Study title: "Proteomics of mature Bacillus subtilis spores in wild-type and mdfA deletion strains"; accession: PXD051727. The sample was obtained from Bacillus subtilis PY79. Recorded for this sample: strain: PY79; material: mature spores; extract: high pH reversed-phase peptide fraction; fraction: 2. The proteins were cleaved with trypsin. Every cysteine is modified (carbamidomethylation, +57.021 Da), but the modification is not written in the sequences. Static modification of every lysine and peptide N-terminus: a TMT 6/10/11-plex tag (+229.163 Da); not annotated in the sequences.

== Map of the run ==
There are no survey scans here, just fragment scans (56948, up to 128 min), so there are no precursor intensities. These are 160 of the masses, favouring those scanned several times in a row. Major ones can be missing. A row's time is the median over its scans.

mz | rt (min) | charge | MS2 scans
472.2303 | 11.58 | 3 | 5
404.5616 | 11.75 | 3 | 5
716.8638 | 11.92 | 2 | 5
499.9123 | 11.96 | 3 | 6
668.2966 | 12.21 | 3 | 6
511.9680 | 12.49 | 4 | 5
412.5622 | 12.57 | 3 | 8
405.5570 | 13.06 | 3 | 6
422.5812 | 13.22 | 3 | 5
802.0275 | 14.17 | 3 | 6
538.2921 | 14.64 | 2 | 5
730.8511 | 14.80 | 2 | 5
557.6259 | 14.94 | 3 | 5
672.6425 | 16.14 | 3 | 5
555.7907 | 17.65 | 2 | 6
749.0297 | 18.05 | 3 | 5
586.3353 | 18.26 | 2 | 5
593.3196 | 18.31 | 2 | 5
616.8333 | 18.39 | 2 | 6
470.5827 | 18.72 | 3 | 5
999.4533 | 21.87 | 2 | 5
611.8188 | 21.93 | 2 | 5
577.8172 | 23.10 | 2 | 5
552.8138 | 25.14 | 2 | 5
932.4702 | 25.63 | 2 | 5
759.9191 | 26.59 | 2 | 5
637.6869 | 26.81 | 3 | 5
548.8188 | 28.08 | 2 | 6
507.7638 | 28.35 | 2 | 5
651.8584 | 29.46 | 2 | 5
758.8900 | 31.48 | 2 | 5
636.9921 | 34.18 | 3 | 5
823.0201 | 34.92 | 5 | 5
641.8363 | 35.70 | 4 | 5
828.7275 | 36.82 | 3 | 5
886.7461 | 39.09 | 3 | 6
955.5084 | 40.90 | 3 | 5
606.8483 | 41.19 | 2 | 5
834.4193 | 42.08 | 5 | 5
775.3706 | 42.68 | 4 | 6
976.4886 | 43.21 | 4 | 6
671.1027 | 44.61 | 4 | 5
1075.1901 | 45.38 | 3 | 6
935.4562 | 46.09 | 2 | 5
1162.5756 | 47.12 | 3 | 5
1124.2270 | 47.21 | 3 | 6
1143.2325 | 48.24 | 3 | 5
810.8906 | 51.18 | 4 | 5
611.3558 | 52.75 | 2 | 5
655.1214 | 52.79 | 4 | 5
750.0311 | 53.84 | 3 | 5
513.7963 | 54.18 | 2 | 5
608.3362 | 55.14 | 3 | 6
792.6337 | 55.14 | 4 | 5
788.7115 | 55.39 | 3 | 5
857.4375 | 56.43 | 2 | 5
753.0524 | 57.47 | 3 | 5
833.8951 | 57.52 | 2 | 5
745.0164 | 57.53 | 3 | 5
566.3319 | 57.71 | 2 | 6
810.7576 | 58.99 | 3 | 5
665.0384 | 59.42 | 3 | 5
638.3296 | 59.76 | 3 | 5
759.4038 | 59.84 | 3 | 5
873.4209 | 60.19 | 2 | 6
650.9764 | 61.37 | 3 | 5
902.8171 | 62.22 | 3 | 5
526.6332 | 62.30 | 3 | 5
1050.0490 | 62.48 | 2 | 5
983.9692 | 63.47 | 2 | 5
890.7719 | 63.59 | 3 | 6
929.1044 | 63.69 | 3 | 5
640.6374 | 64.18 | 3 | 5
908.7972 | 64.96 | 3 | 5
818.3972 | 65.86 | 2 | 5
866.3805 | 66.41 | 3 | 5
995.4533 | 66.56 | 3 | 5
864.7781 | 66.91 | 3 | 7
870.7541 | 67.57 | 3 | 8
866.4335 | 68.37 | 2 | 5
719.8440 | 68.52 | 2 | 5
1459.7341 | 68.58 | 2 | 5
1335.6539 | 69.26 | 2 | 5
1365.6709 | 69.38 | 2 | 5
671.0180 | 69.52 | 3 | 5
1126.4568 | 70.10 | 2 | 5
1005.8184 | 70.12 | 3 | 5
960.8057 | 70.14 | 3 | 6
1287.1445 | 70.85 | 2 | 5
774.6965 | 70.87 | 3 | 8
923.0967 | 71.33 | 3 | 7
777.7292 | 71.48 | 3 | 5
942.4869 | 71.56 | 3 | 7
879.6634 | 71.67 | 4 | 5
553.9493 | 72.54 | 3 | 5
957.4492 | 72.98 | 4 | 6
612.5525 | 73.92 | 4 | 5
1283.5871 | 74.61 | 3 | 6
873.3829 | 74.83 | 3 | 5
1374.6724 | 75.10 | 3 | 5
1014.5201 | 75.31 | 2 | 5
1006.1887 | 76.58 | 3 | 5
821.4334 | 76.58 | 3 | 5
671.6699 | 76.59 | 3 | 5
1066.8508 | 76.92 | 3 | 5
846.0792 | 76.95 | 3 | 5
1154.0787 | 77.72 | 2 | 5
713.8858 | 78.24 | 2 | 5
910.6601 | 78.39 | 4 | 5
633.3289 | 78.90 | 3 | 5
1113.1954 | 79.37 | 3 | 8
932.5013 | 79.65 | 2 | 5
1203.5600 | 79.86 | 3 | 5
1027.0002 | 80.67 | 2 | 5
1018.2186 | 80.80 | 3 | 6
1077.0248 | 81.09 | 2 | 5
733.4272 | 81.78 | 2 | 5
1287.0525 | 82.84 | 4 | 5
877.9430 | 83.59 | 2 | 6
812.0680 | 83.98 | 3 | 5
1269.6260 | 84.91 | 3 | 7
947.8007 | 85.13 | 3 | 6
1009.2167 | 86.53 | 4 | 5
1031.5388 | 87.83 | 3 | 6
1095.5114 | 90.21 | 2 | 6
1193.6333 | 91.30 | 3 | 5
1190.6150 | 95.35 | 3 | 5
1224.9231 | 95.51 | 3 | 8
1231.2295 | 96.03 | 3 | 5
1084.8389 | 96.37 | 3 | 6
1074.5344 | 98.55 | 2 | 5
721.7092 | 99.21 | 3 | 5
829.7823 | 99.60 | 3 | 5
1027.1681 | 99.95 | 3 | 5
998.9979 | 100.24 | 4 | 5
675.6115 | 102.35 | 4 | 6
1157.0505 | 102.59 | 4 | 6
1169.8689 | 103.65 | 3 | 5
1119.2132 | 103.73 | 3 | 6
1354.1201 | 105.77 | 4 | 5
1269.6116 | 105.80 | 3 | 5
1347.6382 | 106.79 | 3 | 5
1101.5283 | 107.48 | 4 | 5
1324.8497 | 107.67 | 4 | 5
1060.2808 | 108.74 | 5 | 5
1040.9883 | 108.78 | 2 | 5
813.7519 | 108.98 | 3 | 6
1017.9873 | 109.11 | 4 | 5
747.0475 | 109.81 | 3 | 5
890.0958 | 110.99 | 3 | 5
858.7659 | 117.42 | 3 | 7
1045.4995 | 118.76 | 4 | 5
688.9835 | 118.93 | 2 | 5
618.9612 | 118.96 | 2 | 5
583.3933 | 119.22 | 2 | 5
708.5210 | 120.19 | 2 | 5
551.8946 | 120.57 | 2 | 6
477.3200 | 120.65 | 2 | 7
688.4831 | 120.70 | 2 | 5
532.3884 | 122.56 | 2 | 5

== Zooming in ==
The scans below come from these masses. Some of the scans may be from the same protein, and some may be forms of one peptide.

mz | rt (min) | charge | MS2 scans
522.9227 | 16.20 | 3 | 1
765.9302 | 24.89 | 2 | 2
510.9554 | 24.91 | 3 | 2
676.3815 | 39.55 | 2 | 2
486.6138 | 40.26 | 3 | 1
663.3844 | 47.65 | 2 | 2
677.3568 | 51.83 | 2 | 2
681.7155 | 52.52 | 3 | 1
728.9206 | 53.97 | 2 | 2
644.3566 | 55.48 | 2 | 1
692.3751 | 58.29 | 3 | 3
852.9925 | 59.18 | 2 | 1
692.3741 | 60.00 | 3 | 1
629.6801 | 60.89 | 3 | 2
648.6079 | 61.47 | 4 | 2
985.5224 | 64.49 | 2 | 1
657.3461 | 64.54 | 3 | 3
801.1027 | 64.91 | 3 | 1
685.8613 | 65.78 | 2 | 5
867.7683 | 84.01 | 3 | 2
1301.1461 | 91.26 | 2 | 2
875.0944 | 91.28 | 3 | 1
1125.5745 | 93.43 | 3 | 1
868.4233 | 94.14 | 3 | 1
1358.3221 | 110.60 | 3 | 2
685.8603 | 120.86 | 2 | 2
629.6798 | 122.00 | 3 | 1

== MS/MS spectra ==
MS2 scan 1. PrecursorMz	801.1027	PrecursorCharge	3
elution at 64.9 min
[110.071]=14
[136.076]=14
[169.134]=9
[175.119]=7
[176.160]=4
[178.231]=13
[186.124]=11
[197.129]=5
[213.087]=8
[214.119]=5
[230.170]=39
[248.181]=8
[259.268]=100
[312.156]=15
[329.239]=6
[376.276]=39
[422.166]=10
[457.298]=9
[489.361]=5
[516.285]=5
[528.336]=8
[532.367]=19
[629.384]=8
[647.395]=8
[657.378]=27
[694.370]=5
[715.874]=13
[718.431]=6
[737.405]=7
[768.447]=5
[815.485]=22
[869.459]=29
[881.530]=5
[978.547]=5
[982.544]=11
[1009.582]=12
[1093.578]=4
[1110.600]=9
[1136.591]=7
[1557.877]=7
Fragment assignments: {"376.276": "y1", "532.367": "y3", "647.395": "y4", "718.431": "y5", "815.485": "y6", "978.547": "y7", "1093.578": "y8", "329.239": "b1", "457.298": "b2", "528.336": "b3", "657.378": "b4", "869.459": "b6", "982.544": "b7", "1110.600": "b8", "629.384": "y4-H2O", "737.405": "b5-NH3", "169.134": "int PV-CO", "197.129": "int PV", "213.087": "int PD", "312.156": "int PVD", "136.076": "immonium Y", "230.170": "intact tag"}
Best match: VQAEPDLQPVDYPADGVK at M+2 (confidence 0.99)
Protein: Cephalosporin-C deacetylase (cah, P94388)

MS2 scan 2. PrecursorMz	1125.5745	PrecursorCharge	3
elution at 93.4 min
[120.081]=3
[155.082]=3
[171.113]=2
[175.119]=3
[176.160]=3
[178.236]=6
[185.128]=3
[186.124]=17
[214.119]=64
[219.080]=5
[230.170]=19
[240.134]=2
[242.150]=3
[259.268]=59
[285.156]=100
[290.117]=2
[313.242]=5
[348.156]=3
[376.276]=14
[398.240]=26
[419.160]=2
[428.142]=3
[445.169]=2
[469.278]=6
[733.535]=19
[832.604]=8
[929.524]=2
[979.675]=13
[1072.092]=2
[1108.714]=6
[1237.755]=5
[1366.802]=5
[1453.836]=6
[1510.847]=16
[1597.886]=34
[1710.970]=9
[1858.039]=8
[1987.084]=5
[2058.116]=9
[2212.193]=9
Fragment assignments: no ion series assigned
Best match: no peptide assigned

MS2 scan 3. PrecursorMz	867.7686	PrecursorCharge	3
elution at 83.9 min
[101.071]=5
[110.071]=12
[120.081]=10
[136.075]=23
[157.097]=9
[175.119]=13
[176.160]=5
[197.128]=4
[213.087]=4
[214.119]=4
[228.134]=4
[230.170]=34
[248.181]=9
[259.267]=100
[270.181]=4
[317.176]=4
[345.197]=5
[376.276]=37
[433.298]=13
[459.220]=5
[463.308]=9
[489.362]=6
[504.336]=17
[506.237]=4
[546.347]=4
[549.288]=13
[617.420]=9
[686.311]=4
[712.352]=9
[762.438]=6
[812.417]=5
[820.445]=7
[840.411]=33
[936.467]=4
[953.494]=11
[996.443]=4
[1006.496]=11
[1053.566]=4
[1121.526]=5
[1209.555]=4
Fragment assignments: {"175.119": "y1", "1006.496": "y9", "1121.526": "y10", "345.197": "b1", "549.288": "b3", "712.352": "b4", "840.411": "b5", "953.494": "b6", "936.467": "b6-NH3", "812.417": "a5", "214.119": "int AAA", "101.071": "immonium Q", "120.081": "immonium F", "136.075": "immonium Y", "230.170": "intact tag"}
Best match: DGFYQIVNVQSDAAAVQEFDR (confidence 0.90)
Protein: Small ribosomal subunit protein bS6 (rpsF, P21468)

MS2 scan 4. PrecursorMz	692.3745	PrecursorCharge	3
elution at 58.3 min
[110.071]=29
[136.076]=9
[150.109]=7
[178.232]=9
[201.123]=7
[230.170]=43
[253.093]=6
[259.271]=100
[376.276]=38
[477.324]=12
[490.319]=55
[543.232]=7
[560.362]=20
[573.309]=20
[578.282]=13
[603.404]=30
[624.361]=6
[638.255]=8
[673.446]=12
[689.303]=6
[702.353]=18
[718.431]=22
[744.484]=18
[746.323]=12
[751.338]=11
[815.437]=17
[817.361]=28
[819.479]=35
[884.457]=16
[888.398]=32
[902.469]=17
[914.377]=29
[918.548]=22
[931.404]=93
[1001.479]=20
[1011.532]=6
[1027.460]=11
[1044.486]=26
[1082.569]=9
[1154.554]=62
Fragment assignments: {"376.276": "y1", "477.324": "y2", "624.361": "y3", "573.309": "b3", "702.353": "b4", "815.437": "b5", "902.469": "b6", "1154.554": "b8", "560.362": "y3-CH4SO", "673.446": "y4-CH4SO", "744.484": "y5-CH4SO", "884.457": "b6-H2O", "110.071": "immonium H", "230.170": "intact tag"}
Best match: VEN(deam)ELSHDIAIM(ox)TK (confidence 0.95)
Protein: Ribonuclease Y (rny, O31774)

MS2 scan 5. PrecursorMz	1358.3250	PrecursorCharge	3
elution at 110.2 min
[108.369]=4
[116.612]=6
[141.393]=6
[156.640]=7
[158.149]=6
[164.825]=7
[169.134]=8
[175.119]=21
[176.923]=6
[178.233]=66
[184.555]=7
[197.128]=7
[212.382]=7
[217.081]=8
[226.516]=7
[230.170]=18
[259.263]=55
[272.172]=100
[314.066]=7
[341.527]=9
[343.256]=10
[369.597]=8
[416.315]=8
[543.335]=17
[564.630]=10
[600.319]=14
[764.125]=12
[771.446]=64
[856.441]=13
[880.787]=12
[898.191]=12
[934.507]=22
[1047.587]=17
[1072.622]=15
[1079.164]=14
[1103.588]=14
Fragment assignments: no ion series assigned
Best match: none found

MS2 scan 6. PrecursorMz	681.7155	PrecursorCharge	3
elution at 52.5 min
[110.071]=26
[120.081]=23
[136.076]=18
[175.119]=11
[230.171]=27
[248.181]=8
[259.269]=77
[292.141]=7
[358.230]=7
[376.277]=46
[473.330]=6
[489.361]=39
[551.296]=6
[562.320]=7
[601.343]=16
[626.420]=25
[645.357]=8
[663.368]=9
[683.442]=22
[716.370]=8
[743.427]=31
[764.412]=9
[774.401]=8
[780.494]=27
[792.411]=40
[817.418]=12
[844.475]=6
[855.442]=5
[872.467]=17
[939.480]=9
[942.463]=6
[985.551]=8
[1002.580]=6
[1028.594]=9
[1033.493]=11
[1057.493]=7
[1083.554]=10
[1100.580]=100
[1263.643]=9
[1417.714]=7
Fragment assignments: {"376.277": "y1", "489.361": "y2", "626.420": "y3", "683.442": "y4", "780.494": "y5", "743.427": "b4", "872.467": "b5", "985.551": "b6", "1100.580": "b7", "1263.643": "b8", "1417.714": "b10", "855.442": "b5-NH3", "1083.554": "b7-NH3", "844.475": "a5", "292.141": "int PGH", "110.071": "immonium H", "136.076": "immonium Y", "230.171": "intact tag"}
Best match: RIEDELDYPGHIK (confidence 0.99)
Protein: Ribonuclease Y (rny, O31774)

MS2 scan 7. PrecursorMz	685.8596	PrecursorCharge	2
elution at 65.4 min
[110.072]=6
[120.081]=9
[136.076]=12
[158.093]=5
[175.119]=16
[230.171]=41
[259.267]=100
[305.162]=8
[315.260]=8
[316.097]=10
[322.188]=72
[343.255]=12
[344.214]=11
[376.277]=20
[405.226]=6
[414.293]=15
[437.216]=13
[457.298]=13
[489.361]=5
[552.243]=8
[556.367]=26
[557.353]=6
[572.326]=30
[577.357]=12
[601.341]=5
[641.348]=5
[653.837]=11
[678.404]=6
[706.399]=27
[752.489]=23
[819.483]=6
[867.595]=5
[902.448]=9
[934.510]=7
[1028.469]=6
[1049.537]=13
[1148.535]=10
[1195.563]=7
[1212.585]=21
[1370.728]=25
Fragment assignments: {"175.119": "y1", "322.188": "y2", "437.216": "y3", "552.243": "y4", "1028.469": "y8", "343.255": "b1", "414.293": "b2", "577.357": "b3", "706.399": "b4", "819.483": "b5", "934.510": "b6", "1049.537": "b7", "158.093": "y1-NH3", "305.162": "y2-NH3", "315.260": "a1", "678.404": "a4", "1370.728": "precursor", "120.081": "immonium F", "136.076": "immonium Y", "230.171": "intact tag"}
Best match: LAYEIN(deam)DFR (confidence 0.99)
Protein: Small ribosomal subunit protein bS6 (rpsF, P21468)

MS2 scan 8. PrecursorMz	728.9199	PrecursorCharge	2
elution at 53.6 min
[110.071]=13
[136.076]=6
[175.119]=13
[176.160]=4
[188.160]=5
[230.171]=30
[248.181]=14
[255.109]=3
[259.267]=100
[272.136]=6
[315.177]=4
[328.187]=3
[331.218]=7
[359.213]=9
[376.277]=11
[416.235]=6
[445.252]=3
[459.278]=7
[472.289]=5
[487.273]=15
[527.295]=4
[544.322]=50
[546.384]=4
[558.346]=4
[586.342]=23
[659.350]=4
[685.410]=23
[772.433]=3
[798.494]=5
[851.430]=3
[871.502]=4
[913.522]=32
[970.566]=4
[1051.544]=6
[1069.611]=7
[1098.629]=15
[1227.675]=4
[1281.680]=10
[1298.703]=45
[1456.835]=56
Fragment assignments: {"175.119": "y1", "445.252": "y4", "544.322": "y5", "659.350": "y6", "772.433": "y7", "871.502": "y8", "970.566": "y9", "1098.629": "y11", "359.213": "b1", "416.235": "b2", "487.273": "b3", "586.342": "b4", "685.410": "b5", "798.494": "b6", "913.522": "b7", "1069.611": "b9", "272.136": "y2-NH3", "527.295": "y5-NH3", "331.218": "a1", "459.278": "a3", "558.346": "a4", "1456.835": "precursor", "328.187": "int VID", "230.171": "intact tag"}
Best match: EGAVVIDVGVNR (confidence 0.99)
Protein: Bifunctional protein FolD (folD, P54382)

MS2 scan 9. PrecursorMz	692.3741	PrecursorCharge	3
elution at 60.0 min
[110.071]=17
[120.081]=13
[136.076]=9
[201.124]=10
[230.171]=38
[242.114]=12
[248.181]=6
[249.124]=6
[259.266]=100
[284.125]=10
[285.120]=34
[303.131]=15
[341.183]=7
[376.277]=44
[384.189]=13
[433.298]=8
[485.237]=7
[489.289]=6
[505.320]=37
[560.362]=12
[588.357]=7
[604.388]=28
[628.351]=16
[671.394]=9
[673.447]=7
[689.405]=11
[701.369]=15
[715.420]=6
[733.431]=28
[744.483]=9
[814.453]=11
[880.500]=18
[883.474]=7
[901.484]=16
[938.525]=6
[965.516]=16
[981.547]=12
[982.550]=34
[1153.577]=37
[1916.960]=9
Fragment assignments: {"376.277": "y1", "701.369": "b4", "814.453": "b5", "901.484": "b6", "1153.577": "b8", "560.362": "y3-CH4SO", "673.447": "y4-CH4SO", "744.483": "y5-CH4SO", "883.474": "b6-H2O", "110.071": "immonium H", "230.171": "intact tag"}
Best match: VENELSHDIAIM(ox)TK at M+1 (confidence 0.60); or anything else (confidence 0.40)
Protein: Ribonuclease Y (rny, O31774), if the peptide is right

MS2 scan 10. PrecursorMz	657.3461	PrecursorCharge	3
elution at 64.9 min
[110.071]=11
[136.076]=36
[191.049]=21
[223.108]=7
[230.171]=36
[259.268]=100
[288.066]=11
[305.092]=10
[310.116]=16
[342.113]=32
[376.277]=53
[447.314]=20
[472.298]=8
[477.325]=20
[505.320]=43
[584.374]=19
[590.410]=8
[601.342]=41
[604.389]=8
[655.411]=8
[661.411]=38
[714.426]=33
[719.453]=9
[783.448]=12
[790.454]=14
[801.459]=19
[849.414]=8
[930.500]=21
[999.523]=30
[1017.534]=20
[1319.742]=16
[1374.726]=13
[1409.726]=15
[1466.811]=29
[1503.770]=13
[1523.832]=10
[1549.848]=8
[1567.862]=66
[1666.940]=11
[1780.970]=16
Fragment assignments: {"376.277": "y1", "505.320": "y2", "604.389": "y3", "661.411": "y4", "790.454": "y5", "472.298": "b2", "601.342": "b3", "714.426": "b4", "801.459": "b5", "930.500": "b6", "1017.534": "b7", "783.448": "b5-H2O", "999.523": "b7-H2O", "136.076": "immonium Y", "230.171": "intact tag"}
Best match: LEEISESYEGVEK (confidence 0.90)
Protein: Ribonuclease Y (rny, O31774)

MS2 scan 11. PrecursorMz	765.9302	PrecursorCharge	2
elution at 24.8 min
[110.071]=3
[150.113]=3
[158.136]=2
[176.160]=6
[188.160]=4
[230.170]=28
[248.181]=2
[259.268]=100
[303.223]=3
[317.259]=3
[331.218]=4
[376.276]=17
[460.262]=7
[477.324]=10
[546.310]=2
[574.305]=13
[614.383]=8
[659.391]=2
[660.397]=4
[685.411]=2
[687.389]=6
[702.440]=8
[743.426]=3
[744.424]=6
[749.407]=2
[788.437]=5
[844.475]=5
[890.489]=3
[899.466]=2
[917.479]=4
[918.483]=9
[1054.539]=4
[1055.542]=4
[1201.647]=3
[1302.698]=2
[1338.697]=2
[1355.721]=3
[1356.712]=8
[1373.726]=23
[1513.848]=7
Fragment assignments: {"376.276": "y1", "477.324": "y2", "614.383": "y3", "743.426": "y4", "844.475": "y5", "331.218": "b1", "460.262": "b2", "574.305": "b3", "687.389": "b4", "788.437": "b5", "917.479": "b6", "1054.539": "b7", "899.466": "b6-H2O", "303.223": "a1", "546.310": "a3", "659.391": "a4", "110.071": "immonium H", "230.170": "intact tag", "1055.542": "b7 M+1"}
Best match: TENITEHTK (confidence 0.99)
Protein: Bifunctional protein FolD (folD, P54382)

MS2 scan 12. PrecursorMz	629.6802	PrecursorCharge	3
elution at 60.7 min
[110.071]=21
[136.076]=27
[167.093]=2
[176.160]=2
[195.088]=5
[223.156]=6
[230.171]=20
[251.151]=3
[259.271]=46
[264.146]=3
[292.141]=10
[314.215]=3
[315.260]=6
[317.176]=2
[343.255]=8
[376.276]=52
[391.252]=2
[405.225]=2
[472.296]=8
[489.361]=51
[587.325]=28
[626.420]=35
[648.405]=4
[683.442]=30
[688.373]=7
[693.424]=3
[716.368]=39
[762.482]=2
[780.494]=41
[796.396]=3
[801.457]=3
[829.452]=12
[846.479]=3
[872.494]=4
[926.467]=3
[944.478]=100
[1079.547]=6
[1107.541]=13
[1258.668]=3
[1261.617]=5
Relative to scan 6, the neutral mass is about 156.11 Da lighter. The peaks in common include that scan's y1, y2, y3, y4 and y5. Shifted by that mass: scan 6's b4 to 587.325 (b3 here), b5 to 716.368 (b4 here), b6 to 829.452 (b5 here), b7 to 944.478 (b6 here), b8 to 1107.541 (b7 here).
Fragment assignments: {"376.276": "y1", "489.361": "y2", "626.420": "y3", "683.442": "y4", "780.494": "y5", "343.255": "b1", "472.296": "b2", "587.325": "b3", "716.368": "b4", "829.452": "b5", "944.478": "b6", "1107.541": "b7", "1261.617": "b9", "926.467": "b6-H2O", "315.260": "a1", "688.373": "a4", "801.457": "a5", "1079.547": "a7", "167.093": "int GH-CO", "195.088": "int GH", "223.156": "int HI-CO", "251.151": "int HI", "292.141": "int PGH", "405.225": "int PGHI", "110.071": "immonium H", "136.076": "immonium Y", "230.171": "intact tag"}
Best match: IEDELDYPGHIK (confidence 0.99)
Protein: Ribonuclease Y (rny, O31774)

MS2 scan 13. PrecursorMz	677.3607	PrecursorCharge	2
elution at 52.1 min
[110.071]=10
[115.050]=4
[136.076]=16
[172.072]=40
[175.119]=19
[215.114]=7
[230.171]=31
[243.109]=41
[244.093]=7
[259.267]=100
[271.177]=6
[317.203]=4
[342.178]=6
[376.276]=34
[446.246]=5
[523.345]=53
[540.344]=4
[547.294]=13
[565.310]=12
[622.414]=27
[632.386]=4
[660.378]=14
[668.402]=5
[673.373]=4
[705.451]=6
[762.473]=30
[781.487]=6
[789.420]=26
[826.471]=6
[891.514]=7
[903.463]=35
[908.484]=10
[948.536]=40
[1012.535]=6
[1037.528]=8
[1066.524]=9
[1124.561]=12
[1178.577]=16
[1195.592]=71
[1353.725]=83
Fragment assignments: {"175.119": "y1", "565.310": "y4", "908.484": "y7", "1037.528": "y8", "317.203": "b1", "446.246": "b2", "547.294": "b3", "660.378": "b4", "789.420": "b5", "903.463": "b6", "1066.524": "b7", "271.177": "y2-NH3", "632.386": "a4", "1353.725": "precursor", "136.076": "immonium Y", "230.171": "intact tag"}
Best match: SETLENYIR (confidence 0.90)
Protein: Ribonuclease Y (rny, O31774)

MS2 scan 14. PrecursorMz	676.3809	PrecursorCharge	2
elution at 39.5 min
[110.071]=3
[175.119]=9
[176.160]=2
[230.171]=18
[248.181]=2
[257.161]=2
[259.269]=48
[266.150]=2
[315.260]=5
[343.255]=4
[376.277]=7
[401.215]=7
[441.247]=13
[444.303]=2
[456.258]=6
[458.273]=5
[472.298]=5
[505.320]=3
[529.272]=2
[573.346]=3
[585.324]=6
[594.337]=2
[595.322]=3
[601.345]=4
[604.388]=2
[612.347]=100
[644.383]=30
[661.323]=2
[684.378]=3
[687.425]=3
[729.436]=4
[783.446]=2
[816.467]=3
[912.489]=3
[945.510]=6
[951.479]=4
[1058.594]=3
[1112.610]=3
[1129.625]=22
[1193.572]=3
Fragment assignments: {"376.277": "y1", "505.320": "y2", "604.388": "y3", "343.255": "b1", "472.298": "b2", "601.345": "b3", "687.425": "y4-CH4SO", "816.467": "y5-CH4SO", "945.510": "y6-CH4SO", "684.378": "b4-CH4SO", "783.446": "b5-CH4SO", "912.489": "b6-CH4SO", "315.260": "a1", "444.303": "a2", "573.346": "a3", "644.383": "precursor-CH4SO 2+", "230.171": "intact tag"}
Best match: IEEM(ox)VEK (confidence 0.90)
Protein: Ribonuclease Y (rny, O31774)

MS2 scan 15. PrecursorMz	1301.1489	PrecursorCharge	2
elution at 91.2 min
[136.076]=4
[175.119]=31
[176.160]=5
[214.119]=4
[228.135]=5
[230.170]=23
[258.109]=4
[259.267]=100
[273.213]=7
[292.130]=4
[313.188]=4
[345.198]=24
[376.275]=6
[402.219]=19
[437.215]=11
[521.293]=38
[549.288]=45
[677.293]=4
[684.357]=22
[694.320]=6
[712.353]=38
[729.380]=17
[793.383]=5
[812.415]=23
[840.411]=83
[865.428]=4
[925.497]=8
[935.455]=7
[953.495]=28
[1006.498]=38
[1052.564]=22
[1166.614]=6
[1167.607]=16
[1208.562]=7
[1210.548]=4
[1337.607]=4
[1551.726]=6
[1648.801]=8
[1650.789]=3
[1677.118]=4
Same neutral mass as scan 3, at another charge, but 7 min later. Shared peaks include scan 3's b1, b3, b4, b5, b6, y1 and y9.
Fragment assignments: {"175.119": "y1", "437.215": "y3", "694.320": "y5", "793.383": "y6", "935.455": "y8", "1006.498": "y9", "1208.562": "y11", "1648.801": "y15", "345.198": "b1", "402.219": "b2", "549.288": "b3", "712.353": "b4", "840.411": "b5", "953.495": "b6", "1052.564": "b7", "1166.614": "b8", "677.293": "y5-NH3", "521.293": "a3", "684.357": "a4", "812.415": "a5", "925.497": "a6", "214.119": "int VN", "228.135": "int VQ", "258.109": "int QE", "292.130": "int YQ", "313.188": "int VNV", "136.076": "immonium Y", "230.170": "intact tag"}
Best match: DGFYQIVNVQSDAAAVQEFDR (confidence 0.99)
Protein: Small ribosomal subunit protein bS6 (rpsF, P21468)

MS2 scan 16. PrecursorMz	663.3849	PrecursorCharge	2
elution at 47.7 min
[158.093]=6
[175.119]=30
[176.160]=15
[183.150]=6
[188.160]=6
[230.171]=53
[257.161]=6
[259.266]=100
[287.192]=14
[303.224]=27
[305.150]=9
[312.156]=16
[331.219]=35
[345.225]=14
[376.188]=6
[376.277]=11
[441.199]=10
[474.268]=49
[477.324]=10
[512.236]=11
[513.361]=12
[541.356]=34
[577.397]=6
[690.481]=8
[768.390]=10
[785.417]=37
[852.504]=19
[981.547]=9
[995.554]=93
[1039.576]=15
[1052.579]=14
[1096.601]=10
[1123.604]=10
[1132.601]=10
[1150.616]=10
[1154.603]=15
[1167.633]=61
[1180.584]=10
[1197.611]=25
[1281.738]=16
Fragment assignments: {"175.119": "y1", "345.225": "y3", "474.268": "y4", "785.417": "y7", "995.554": "y9", "331.219": "b1", "541.356": "b3", "852.504": "b6", "981.547": "b7", "1052.579": "b8", "158.093": "y1-NH3", "257.161": "y2-NH3", "768.390": "y7-NH3", "303.224": "a1", "513.361": "a3", "312.156": "int PVD", "441.199": "int PVDE", "512.236": "int PVDEA", "230.171": "intact tag"}
Best match: TPIPVDEAVR (confidence 0.99)
Protein: Molybdopterin molybdenumtransferase (moeA, O31703)

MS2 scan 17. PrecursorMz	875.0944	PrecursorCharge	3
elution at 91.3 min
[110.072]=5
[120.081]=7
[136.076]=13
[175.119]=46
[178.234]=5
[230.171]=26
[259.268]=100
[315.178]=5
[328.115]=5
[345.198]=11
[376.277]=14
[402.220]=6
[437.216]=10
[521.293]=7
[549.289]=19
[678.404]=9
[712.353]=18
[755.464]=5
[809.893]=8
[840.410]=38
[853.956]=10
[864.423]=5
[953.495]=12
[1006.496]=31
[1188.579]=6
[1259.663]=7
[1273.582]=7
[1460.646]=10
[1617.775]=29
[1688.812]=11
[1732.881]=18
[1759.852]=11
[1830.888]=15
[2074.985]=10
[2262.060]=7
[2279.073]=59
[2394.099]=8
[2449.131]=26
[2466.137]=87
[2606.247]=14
Against scan 3, this peptide measures about 21.98 Da heavier. Shared peaks include that scan's b1, b3, b4, b5, b6, y1 and y9.
Fragment assignments: {"175.119": "y1", "437.216": "y3", "864.423": "y7", "1006.496": "y9", "2074.985": "y18", "2279.073": "y20", "345.198": "b1", "402.220": "b2", "549.289": "b3", "712.353": "b4", "840.410": "b5", "953.495": "b6", "1617.775": "b12", "1688.812": "b13", "1759.852": "b14", "1830.888": "b15", "2262.060": "y20-NH3", "521.293": "a3", "120.081": "immonium F", "136.076": "immonium Y", "230.171": "intact tag"}
Best match: DGFYQIVNVQSDAAAVQEFDR + a sodium ion in place of a proton (+21.982 Da) (site open) (confidence 0.90)
Protein: Small ribosomal subunit protein bS6 (rpsF, P21468)

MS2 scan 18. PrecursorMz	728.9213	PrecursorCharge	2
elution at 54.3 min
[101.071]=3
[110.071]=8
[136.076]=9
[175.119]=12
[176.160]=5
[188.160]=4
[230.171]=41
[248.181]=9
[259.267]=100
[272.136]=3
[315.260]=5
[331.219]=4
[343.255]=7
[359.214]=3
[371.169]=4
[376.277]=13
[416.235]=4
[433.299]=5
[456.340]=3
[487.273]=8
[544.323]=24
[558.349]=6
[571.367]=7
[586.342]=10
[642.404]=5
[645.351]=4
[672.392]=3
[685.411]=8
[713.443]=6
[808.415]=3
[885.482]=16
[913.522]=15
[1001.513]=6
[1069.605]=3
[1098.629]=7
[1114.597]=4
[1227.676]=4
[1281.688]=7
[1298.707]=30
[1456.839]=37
Same precursor as scan 8. The peaks in common include scan 8's b3, b4, b5, b7, b9, y1, y5 and y11.
Fragment assignments: {"175.119": "y1", "544.323": "y5", "1098.629": "y11", "359.214": "b1", "416.235": "b2", "487.273": "b3", "586.342": "b4", "685.411": "b5", "913.522": "b7", "1069.605": "b9", "272.136": "y2-NH3", "331.219": "a1", "558.349": "a4", "1456.839": "precursor", "230.171": "intact tag"}
Best match: EGAVVIDVGVNR (confidence 0.99)
Protein: Bifunctional protein FolD (folD, P54382)

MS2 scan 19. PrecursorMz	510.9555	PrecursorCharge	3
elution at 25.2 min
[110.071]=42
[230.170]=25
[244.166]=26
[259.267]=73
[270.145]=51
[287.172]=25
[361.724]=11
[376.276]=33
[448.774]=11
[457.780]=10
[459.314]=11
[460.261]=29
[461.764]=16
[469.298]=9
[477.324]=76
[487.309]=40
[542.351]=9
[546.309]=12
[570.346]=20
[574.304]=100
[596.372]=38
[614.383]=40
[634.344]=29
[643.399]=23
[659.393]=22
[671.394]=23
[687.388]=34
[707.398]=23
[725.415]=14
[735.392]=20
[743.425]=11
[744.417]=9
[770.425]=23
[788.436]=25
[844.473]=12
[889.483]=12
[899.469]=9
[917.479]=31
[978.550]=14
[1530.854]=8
Same neutral mass as scan 11, at another charge and at about the same time. The peaks in common include scan 11's b4, b5, b6, y1, y2, y3, y4 and y5.
Fragment assignments: {"376.276": "y1", "477.324": "y2", "614.383": "y3", "743.425": "y4", "844.473": "y5", "460.261": "b2", "574.304": "b3", "687.388": "b4", "788.436": "b5", "917.479": "b6", "459.314": "y2-H2O", "596.372": "y3-H2O", "725.415": "y4-H2O", "770.425": "b5-H2O", "899.469": "b6-H2O", "546.309": "a3", "659.393": "a4", "889.483": "a6", "1530.854": "precursor", "110.071": "immonium H", "230.170": "intact tag"}
Best match: TENITEHTK (confidence 0.99)
Protein: Bifunctional protein FolD (folD, P54382)

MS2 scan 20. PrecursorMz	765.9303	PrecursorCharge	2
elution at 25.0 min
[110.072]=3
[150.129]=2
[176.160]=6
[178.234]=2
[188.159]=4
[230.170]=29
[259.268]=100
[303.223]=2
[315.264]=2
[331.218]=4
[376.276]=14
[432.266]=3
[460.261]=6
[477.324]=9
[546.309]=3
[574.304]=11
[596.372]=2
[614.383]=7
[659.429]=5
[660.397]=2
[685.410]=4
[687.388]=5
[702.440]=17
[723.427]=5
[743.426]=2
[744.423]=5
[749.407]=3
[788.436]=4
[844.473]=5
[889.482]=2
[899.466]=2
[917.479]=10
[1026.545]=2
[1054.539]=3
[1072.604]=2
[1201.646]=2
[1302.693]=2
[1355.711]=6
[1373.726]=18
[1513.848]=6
The same precursor as scan 11 and at about the same time. Shared peaks include that scan's b5, b6, b7, y1, y2, y3, y4 and y5.
Fragment assignments: {"376.276": "y1", "477.324": "y2", "614.383": "y3", "743.426": "y4", "844.473": "y5", "331.218": "b1", "460.261": "b2", "574.304": "b3", "687.388": "b4", "788.436": "b5", "917.479": "b6", "1054.539": "b7", "596.372": "y3-H2O", "899.466": "b6-H2O", "303.223": "a1", "432.266": "a2", "546.309": "a3", "889.482": "a6", "1026.545": "a7", "110.072": "immonium H", "230.170": "intact tag"}
Best match: TENITEHTK (confidence 0.99)
Protein: Bifunctional protein FolD (folD, P54382)

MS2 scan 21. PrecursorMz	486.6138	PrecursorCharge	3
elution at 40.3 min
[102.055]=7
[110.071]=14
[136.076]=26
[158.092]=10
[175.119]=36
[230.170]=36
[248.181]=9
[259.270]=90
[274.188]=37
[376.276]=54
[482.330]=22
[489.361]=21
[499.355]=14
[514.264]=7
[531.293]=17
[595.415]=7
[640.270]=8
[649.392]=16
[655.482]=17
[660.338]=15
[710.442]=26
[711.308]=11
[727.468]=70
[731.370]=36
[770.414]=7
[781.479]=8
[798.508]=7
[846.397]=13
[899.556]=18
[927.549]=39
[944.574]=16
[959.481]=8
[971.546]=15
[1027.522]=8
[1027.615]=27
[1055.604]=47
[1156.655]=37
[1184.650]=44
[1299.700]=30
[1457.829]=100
Fragment assignments: {"175.119": "y1", "274.188": "y2", "531.293": "y4", "660.338": "y5", "731.370": "y6", "846.397": "y7", "959.481": "y8", "499.355": "b2", "727.468": "b4", "798.508": "b5", "927.549": "b6", "1055.604": "b7", "1184.650": "b8", "158.092": "y1-NH3", "514.264": "y4-NH3", "482.330": "b2-NH3", "595.415": "b3-NH3", "710.442": "b4-NH3", "781.479": "b5-NH3", "899.556": "a6", "1027.615": "a7", "1156.655": "a8", "1457.829": "precursor", "102.055": "immonium E", "230.170": "intact tag"}
Best match: LRIDAEQEVR (confidence 0.99)
Protein: Ribonuclease Y (rny, O31774)

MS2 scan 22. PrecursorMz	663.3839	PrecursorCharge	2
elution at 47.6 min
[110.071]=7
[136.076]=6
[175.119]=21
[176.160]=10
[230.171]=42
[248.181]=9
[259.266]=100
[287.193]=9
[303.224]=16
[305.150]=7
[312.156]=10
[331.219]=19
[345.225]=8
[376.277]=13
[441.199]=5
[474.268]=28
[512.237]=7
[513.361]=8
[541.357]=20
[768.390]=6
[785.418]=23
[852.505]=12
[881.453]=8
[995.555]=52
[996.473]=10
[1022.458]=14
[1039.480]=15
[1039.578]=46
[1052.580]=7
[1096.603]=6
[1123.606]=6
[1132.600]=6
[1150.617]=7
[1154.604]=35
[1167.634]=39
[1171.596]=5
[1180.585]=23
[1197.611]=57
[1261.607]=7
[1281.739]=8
Same precursor as scan 16 and at about the same time. Shared peaks include scan 16's b3, b6, b8, y1, y3, y4, y7 and y9.
Fragment assignments: {"175.119": "y1", "345.225": "y3", "474.268": "y4", "785.418": "y7", "995.555": "y9", "331.219": "b1", "541.357": "b3", "852.505": "b6", "1052.580": "b8", "768.390": "y7-NH3", "303.224": "a1", "513.361": "a3", "312.156": "int PVD", "441.199": "int PVDE", "512.237": "int PVDEA", "230.171": "intact tag"}
Best match: TPIPVDEAVR (confidence 0.99)
Protein: Molybdopterin molybdenumtransferase (moeA, O31703)

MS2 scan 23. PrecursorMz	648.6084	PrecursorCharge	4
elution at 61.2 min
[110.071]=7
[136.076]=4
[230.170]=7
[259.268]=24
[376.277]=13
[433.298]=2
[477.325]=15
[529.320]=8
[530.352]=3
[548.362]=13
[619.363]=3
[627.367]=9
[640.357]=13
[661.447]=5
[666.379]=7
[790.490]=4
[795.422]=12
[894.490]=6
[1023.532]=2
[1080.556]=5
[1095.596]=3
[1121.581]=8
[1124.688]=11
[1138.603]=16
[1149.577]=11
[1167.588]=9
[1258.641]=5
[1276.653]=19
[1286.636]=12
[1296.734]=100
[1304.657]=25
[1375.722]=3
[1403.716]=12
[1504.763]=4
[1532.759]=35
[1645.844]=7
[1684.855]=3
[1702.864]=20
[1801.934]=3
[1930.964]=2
Fragment assignments: {"376.277": "y1", "477.325": "y2", "548.362": "y3", "661.447": "y4", "790.490": "y5", "529.320": "b3", "666.379": "b4", "795.422": "b5", "894.490": "b6", "1023.532": "b7", "1080.556": "b8", "1167.588": "b9", "1304.657": "b10", "1403.716": "b11", "1532.759": "b12", "1645.844": "b13", "1702.864": "b14", "1801.934": "b15", "1930.964": "b16", "530.352": "y3-H2O", "1149.577": "b9-H2O", "1286.636": "b10-H2O", "1684.855": "b14-H2O", "1276.653": "a10", "1375.722": "a11", "1504.763": "a12", "110.071": "immonium H", "230.170": "intact tag"}
Best match: AIDHEVEGSHVEIGVELATK (confidence 0.99)
Protein: Ribonuclease Y (rny, O31774)

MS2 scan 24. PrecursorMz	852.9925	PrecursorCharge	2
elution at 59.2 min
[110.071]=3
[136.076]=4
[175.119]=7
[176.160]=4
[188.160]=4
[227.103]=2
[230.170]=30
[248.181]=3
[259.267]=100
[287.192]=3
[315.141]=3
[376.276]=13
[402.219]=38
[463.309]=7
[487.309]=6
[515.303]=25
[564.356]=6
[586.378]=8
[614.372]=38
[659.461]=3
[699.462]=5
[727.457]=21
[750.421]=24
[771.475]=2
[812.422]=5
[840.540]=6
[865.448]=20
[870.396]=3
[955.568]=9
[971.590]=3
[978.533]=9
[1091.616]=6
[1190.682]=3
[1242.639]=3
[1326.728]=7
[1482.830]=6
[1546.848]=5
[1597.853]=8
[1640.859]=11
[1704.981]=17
Fragment assignments: {"376.276": "y1", "463.309": "y2", "564.356": "y3", "750.421": "y5", "865.448": "y6", "978.533": "y7", "1091.616": "y8", "1190.682": "y9", "287.192": "b1", "402.219": "b2", "515.303": "b3", "614.372": "b4", "727.457": "b5", "840.540": "b6", "955.568": "b7", "487.309": "a3", "586.378": "a4", "699.462": "a5", "1704.981": "precursor", "230.170": "intact tag"}
Best match: GDIVIIN(deam)GETSK (confidence 0.99)
Protein: Signal peptidase I T (sipT, P71013)

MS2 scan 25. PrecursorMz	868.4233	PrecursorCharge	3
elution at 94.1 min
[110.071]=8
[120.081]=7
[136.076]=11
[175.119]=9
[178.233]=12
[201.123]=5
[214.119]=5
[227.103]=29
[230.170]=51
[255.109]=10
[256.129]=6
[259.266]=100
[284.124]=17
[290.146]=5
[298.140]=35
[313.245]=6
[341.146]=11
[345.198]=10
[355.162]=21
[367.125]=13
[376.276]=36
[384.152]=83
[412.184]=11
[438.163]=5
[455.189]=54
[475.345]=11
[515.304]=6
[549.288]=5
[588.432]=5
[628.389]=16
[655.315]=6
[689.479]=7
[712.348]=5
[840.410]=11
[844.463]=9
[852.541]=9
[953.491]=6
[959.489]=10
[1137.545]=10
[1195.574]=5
Fragment assignments: {"175.119": "y1", "290.146": "y2", "345.198": "b1", "549.288": "b3", "712.348": "b4", "840.410": "b5", "953.491": "b6", "120.081": "immonium F", "136.076": "immonium Y", "230.170": "intact tag"}
Best match: DGFYQIVN(deam)VQSDAAAVQEFDR at M+1 (confidence 0.35); or DGFYQIVN(deam)VQSDAAAVQ(deam)EFDR (confidence 0.05); or DGFYQIVN(deam)VQ(deam)SDAAAVQEFDR (confidence 0.05); or DGFYQIVNVQ(deam)SDAAAVQEFDR at M+1 (confidence 0.05); or anything else (confidence 0.50)
Protein: Small ribosomal subunit protein bS6 (rpsF, P21468), if the peptide is right

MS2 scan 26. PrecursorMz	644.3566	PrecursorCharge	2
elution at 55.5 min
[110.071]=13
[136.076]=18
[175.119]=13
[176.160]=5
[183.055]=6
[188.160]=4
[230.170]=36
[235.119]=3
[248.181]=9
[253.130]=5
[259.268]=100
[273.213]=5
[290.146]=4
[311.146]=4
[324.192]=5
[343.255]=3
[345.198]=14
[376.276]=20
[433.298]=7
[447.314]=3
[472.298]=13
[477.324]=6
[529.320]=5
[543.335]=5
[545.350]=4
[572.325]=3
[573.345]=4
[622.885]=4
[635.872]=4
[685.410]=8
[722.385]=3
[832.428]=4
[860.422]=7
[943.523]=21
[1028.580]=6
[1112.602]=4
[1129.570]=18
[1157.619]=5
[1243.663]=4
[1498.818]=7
Fragment assignments: {"175.119": "y1", "290.146": "y2", "943.523": "y9", "345.198": "b1", "572.325": "b4", "685.410": "b5", "230.170": "intact tag"}
Best match: N(deam)GLGLIAEDR (confidence 0.99)
Protein: Signal peptidase I T (sipT, P71013)

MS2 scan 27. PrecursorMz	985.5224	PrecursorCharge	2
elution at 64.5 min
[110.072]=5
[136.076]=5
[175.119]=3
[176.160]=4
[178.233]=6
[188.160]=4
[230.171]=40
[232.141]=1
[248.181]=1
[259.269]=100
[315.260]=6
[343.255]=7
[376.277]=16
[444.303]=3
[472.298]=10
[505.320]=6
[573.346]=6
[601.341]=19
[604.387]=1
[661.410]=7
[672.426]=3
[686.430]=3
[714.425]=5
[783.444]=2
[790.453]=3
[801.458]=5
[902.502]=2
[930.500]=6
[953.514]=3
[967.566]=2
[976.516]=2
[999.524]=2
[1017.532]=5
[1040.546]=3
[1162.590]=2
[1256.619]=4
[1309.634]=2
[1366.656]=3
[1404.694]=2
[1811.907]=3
The same neutral mass as scan 10, at another charge and at about the same time. Recurring here: that scan's b5, b6, b7, y1, y2, y3, y4 and y5.
Fragment assignments: {"376.277": "y1", "505.320": "y2", "604.387": "y3", "661.410": "y4", "790.453": "y5", "953.514": "y6", "1040.546": "y7", "1256.619": "y9", "343.255": "b1", "472.298": "b2", "601.341": "b3", "714.425": "b4", "801.458": "b5", "930.500": "b6", "1017.532": "b7", "1309.634": "b9", "1366.656": "b10", "783.444": "b5-H2O", "999.524": "b7-H2O", "1162.590": "b8-H2O", "315.260": "a1", "444.303": "a2", "573.346": "a3", "686.430": "a4", "902.502": "a6", "976.516": "precursor-H2O 2+", "136.076": "immonium Y", "230.171": "intact tag"}
Best match: LEEISESYEGVEK (confidence 0.99)
Protein: Ribonuclease Y (rny, O31774)

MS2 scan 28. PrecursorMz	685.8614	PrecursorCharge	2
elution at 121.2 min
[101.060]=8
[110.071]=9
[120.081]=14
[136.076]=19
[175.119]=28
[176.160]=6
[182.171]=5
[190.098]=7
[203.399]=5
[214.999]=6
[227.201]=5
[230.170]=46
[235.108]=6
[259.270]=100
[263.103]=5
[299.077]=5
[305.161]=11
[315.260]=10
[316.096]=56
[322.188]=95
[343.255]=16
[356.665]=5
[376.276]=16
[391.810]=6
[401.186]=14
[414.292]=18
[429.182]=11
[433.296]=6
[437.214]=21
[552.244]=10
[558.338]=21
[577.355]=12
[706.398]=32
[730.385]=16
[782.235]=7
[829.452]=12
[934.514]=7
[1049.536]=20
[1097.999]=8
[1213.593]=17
The same precursor as scan 7, but 56 min later. Recurring here: that scan's b3, b4, b6, b7, y1, y2, y3 and y4.
Fragment assignments: {"175.119": "y1", "322.188": "y2", "437.214": "y3", "552.244": "y4", "343.255": "b1", "414.292": "b2", "577.355": "b3", "706.398": "b4", "934.514": "b6", "1049.536": "b7", "305.161": "y2-NH3", "315.260": "a1", "235.108": "int AY", "263.103": "int DF", "120.081": "immonium F", "136.076": "immonium Y", "230.170": "intact tag"}
Best match: LAYEIN(deam)DFR (confidence 0.99)
Protein: Small ribosomal subunit protein bS6 (rpsF, P21468)

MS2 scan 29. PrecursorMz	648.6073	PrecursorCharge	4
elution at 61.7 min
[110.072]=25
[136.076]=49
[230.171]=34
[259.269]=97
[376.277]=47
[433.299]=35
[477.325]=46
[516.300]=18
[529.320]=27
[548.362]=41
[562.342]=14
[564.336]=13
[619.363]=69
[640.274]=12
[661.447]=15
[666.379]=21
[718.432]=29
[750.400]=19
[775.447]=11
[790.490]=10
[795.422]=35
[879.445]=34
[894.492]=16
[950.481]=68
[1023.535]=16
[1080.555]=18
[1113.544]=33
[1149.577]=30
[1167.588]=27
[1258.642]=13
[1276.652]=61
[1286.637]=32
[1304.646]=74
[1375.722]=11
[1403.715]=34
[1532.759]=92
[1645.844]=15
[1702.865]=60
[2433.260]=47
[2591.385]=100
Same precursor as scan 23. Recurring here: scan 23's b12, b13, b14, y1, y2, y3, y4 and y5.
Fragment assignments: {"376.277": "y1", "477.325": "y2", "548.362": "y3", "661.447": "y4", "790.490": "y5", "529.320": "b3", "666.379": "b4", "795.422": "b5", "894.492": "b6", "1023.535": "b7", "1080.555": "b8", "1167.588": "b9", "1304.646": "b10", "1403.715": "b11", "1532.759": "b12", "1645.844": "b13", "1702.865": "b14", "1149.577": "b9-H2O", "1286.637": "b10-H2O", "1276.652": "a10", "1375.722": "a11", "110.072": "immonium H", "230.171": "intact tag"}
Best match: AIDHEVEGSHVEIGVELATK (confidence 0.99)
Protein: Ribonuclease Y (rny, O31774)

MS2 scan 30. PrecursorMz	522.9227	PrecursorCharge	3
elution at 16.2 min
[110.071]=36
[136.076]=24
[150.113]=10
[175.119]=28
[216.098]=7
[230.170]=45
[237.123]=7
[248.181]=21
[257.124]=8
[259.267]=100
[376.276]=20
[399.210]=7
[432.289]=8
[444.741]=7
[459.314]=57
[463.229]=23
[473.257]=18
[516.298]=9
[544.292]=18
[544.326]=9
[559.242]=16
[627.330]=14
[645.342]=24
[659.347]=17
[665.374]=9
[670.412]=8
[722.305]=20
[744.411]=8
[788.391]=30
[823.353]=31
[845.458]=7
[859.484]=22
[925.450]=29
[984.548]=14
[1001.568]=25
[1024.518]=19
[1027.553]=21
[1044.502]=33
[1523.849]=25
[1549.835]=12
Fragment assignments: {"175.119": "y1", "399.210": "y3", "559.242": "y4", "722.305": "y5", "823.353": "y6", "473.257": "b2", "544.292": "b3", "645.342": "b4", "744.411": "b5", "845.458": "b6", "627.330": "b4-H2O", "516.298": "a3", "110.071": "immonium H", "136.076": "immonium Y", "230.170": "intact tag"}
Best match: ENATVTYCHSR (confidence 0.99)
Protein: Bifunctional protein FolD (folD, P54382)

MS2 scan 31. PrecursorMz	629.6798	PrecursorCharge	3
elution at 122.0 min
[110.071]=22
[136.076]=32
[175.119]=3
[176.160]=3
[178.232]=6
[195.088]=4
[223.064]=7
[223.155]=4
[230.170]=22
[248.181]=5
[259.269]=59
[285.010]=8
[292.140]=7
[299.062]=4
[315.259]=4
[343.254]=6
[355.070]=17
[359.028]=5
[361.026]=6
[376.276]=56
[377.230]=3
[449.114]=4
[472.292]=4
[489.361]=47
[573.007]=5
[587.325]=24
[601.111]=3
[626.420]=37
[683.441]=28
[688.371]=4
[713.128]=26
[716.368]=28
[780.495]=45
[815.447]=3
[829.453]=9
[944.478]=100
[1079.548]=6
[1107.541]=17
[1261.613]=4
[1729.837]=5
The same precursor as scan 12, but 61 min later. Recurring here: scan 12's b6, b7, b9, y1, y2, y3, y4 and y5.
Fragment assignments: {"376.276": "y1", "489.361": "y2", "626.420": "y3", "683.441": "y4", "780.495": "y5", "343.254": "b1", "587.325": "b3", "716.368": "b4", "829.453": "b5", "944.478": "b6", "1107.541": "b7", "1261.613": "b9", "315.259": "a1", "688.371": "a4", "1079.548": "a7", "195.088": "int GH", "292.140": "int PGH", "110.071": "immonium H", "136.076": "immonium Y", "230.170": "intact tag"}
Best match: IEDELDYPGHIK (confidence 0.99)
Protein: Ribonuclease Y (rny, O31774)

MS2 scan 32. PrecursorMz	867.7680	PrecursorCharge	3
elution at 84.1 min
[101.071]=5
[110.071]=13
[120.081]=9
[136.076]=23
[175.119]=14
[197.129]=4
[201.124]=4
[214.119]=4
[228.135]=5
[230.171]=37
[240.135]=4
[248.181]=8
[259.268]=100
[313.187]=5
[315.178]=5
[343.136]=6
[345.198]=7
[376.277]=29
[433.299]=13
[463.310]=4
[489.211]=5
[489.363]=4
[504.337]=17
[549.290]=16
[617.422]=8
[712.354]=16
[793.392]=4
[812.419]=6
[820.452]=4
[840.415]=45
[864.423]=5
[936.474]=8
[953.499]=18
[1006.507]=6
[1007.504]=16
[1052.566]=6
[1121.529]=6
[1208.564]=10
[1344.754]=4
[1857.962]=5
Same neutral mass as scan 15, in a different charge state, but 7 min earlier. The peaks in common include scan 15's b4, b5, b6, b7, y1, y6, y9 and y11.
Fragment assignments: {"175.119": "y1", "793.392": "y6", "864.423": "y7", "1006.507": "y9", "1121.529": "y10", "1208.564": "y11", "345.198": "b1", "549.290": "b3", "712.354": "b4", "840.415": "b5", "953.499": "b6", "1052.566": "b7", "936.474": "b6-NH3", "812.419": "a5", "214.119": "int AAA", "313.187": "int VNV", "101.071": "immonium Q", "120.081": "immonium F", "136.076": "immonium Y", "230.171": "intact tag"}
Best match: DGFYQIVNVQSDAAAVQEFDR (confidence 0.99)
Protein: Small ribosomal subunit protein bS6 (rpsF, P21468)

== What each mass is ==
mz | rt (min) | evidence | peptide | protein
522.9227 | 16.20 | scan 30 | ENATVTYCHSR | folD
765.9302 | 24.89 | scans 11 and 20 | TENITEHTK | folD
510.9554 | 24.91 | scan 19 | TENITEHTK | folD
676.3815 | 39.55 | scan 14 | IEEM(ox)VEK | rny
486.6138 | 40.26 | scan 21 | LRIDAEQEVR | rny
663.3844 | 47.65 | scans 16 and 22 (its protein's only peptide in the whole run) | TPIPVDEAVR | moeA (rests on one peptide)
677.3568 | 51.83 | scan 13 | SETLENYIR | rny
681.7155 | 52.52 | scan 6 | RIEDELDYPGHIK | rny
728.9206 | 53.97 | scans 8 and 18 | EGAVVIDVGVNR | folD
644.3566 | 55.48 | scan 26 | N(deam)GLGLIAEDR | sipT
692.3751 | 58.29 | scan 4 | VEN(deam)ELSHDIAIM(ox)TK | rny
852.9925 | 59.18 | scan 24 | GDIVIIN(deam)GETSK | sipT
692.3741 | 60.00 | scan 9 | VENELSHDIAIM(ox)TK at M+1 (uncertain) | rny, if the peptide is right
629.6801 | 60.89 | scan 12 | IEDELDYPGHIK | rny
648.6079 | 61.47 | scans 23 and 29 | AIDHEVEGSHVEIGVELATK | rny
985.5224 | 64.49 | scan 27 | LEEISESYEGVEK | rny
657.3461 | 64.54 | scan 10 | LEEISESYEGVEK | rny
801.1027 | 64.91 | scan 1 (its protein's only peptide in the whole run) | VQAEPDLQPVDYPADGVK at M+2 | cah (rests on one peptide)
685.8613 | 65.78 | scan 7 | LAYEIN(deam)DFR | rpsF
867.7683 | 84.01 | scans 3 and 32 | DGFYQIVNVQSDAAAVQEFDR | rpsF
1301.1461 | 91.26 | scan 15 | DGFYQIVNVQSDAAAVQEFDR | rpsF
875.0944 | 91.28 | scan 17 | DGFYQIVNVQSDAAAVQEFDR plus a sodium ion in place of a proton (+21.982 Da), site not determined | rpsF
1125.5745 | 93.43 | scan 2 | unknown | -
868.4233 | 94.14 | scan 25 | DGFYQIVN(deam)VQSDAAAVQEFDR at M+1 (only a guess) | rpsF, if the peptide is right
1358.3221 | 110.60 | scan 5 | unknown | -
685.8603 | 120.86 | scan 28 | LAYEIN(deam)DFR | rpsF
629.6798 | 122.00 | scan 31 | IEDELDYPGHIK | rny

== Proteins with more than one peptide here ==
- Scans 3, 7, 15, 17, 28 and 32: 2 peptides of Small ribosomal subunit protein bS6 (rpsF, P21468). These scans cover residues 48-77 of its 95 residues. Scan 25 may belong here too.
- Scans 4, 6, 10, 12, 13, 14, 21, 23, 27, 29 and 31: 8 peptides of Ribonuclease Y (rny, O31774). These scans cover residues 69-78, 163-176, 284-290, 373-392, 435-443, 448-460 and 494-506 of its 520 residues. Scan 9 may belong here too.
- Scans 8, 11, 18, 19, 20 and 30: 3 peptides of Bifunctional protein FolD (folD, P54382). These scans cover residues 181-200 and 222-233 of its 283 residues.
- Scans 24 and 26: 2 peptides of Signal peptidase I T (sipT, P71013). These scans cover residues 77-88 and 165-174 of its 193 residues.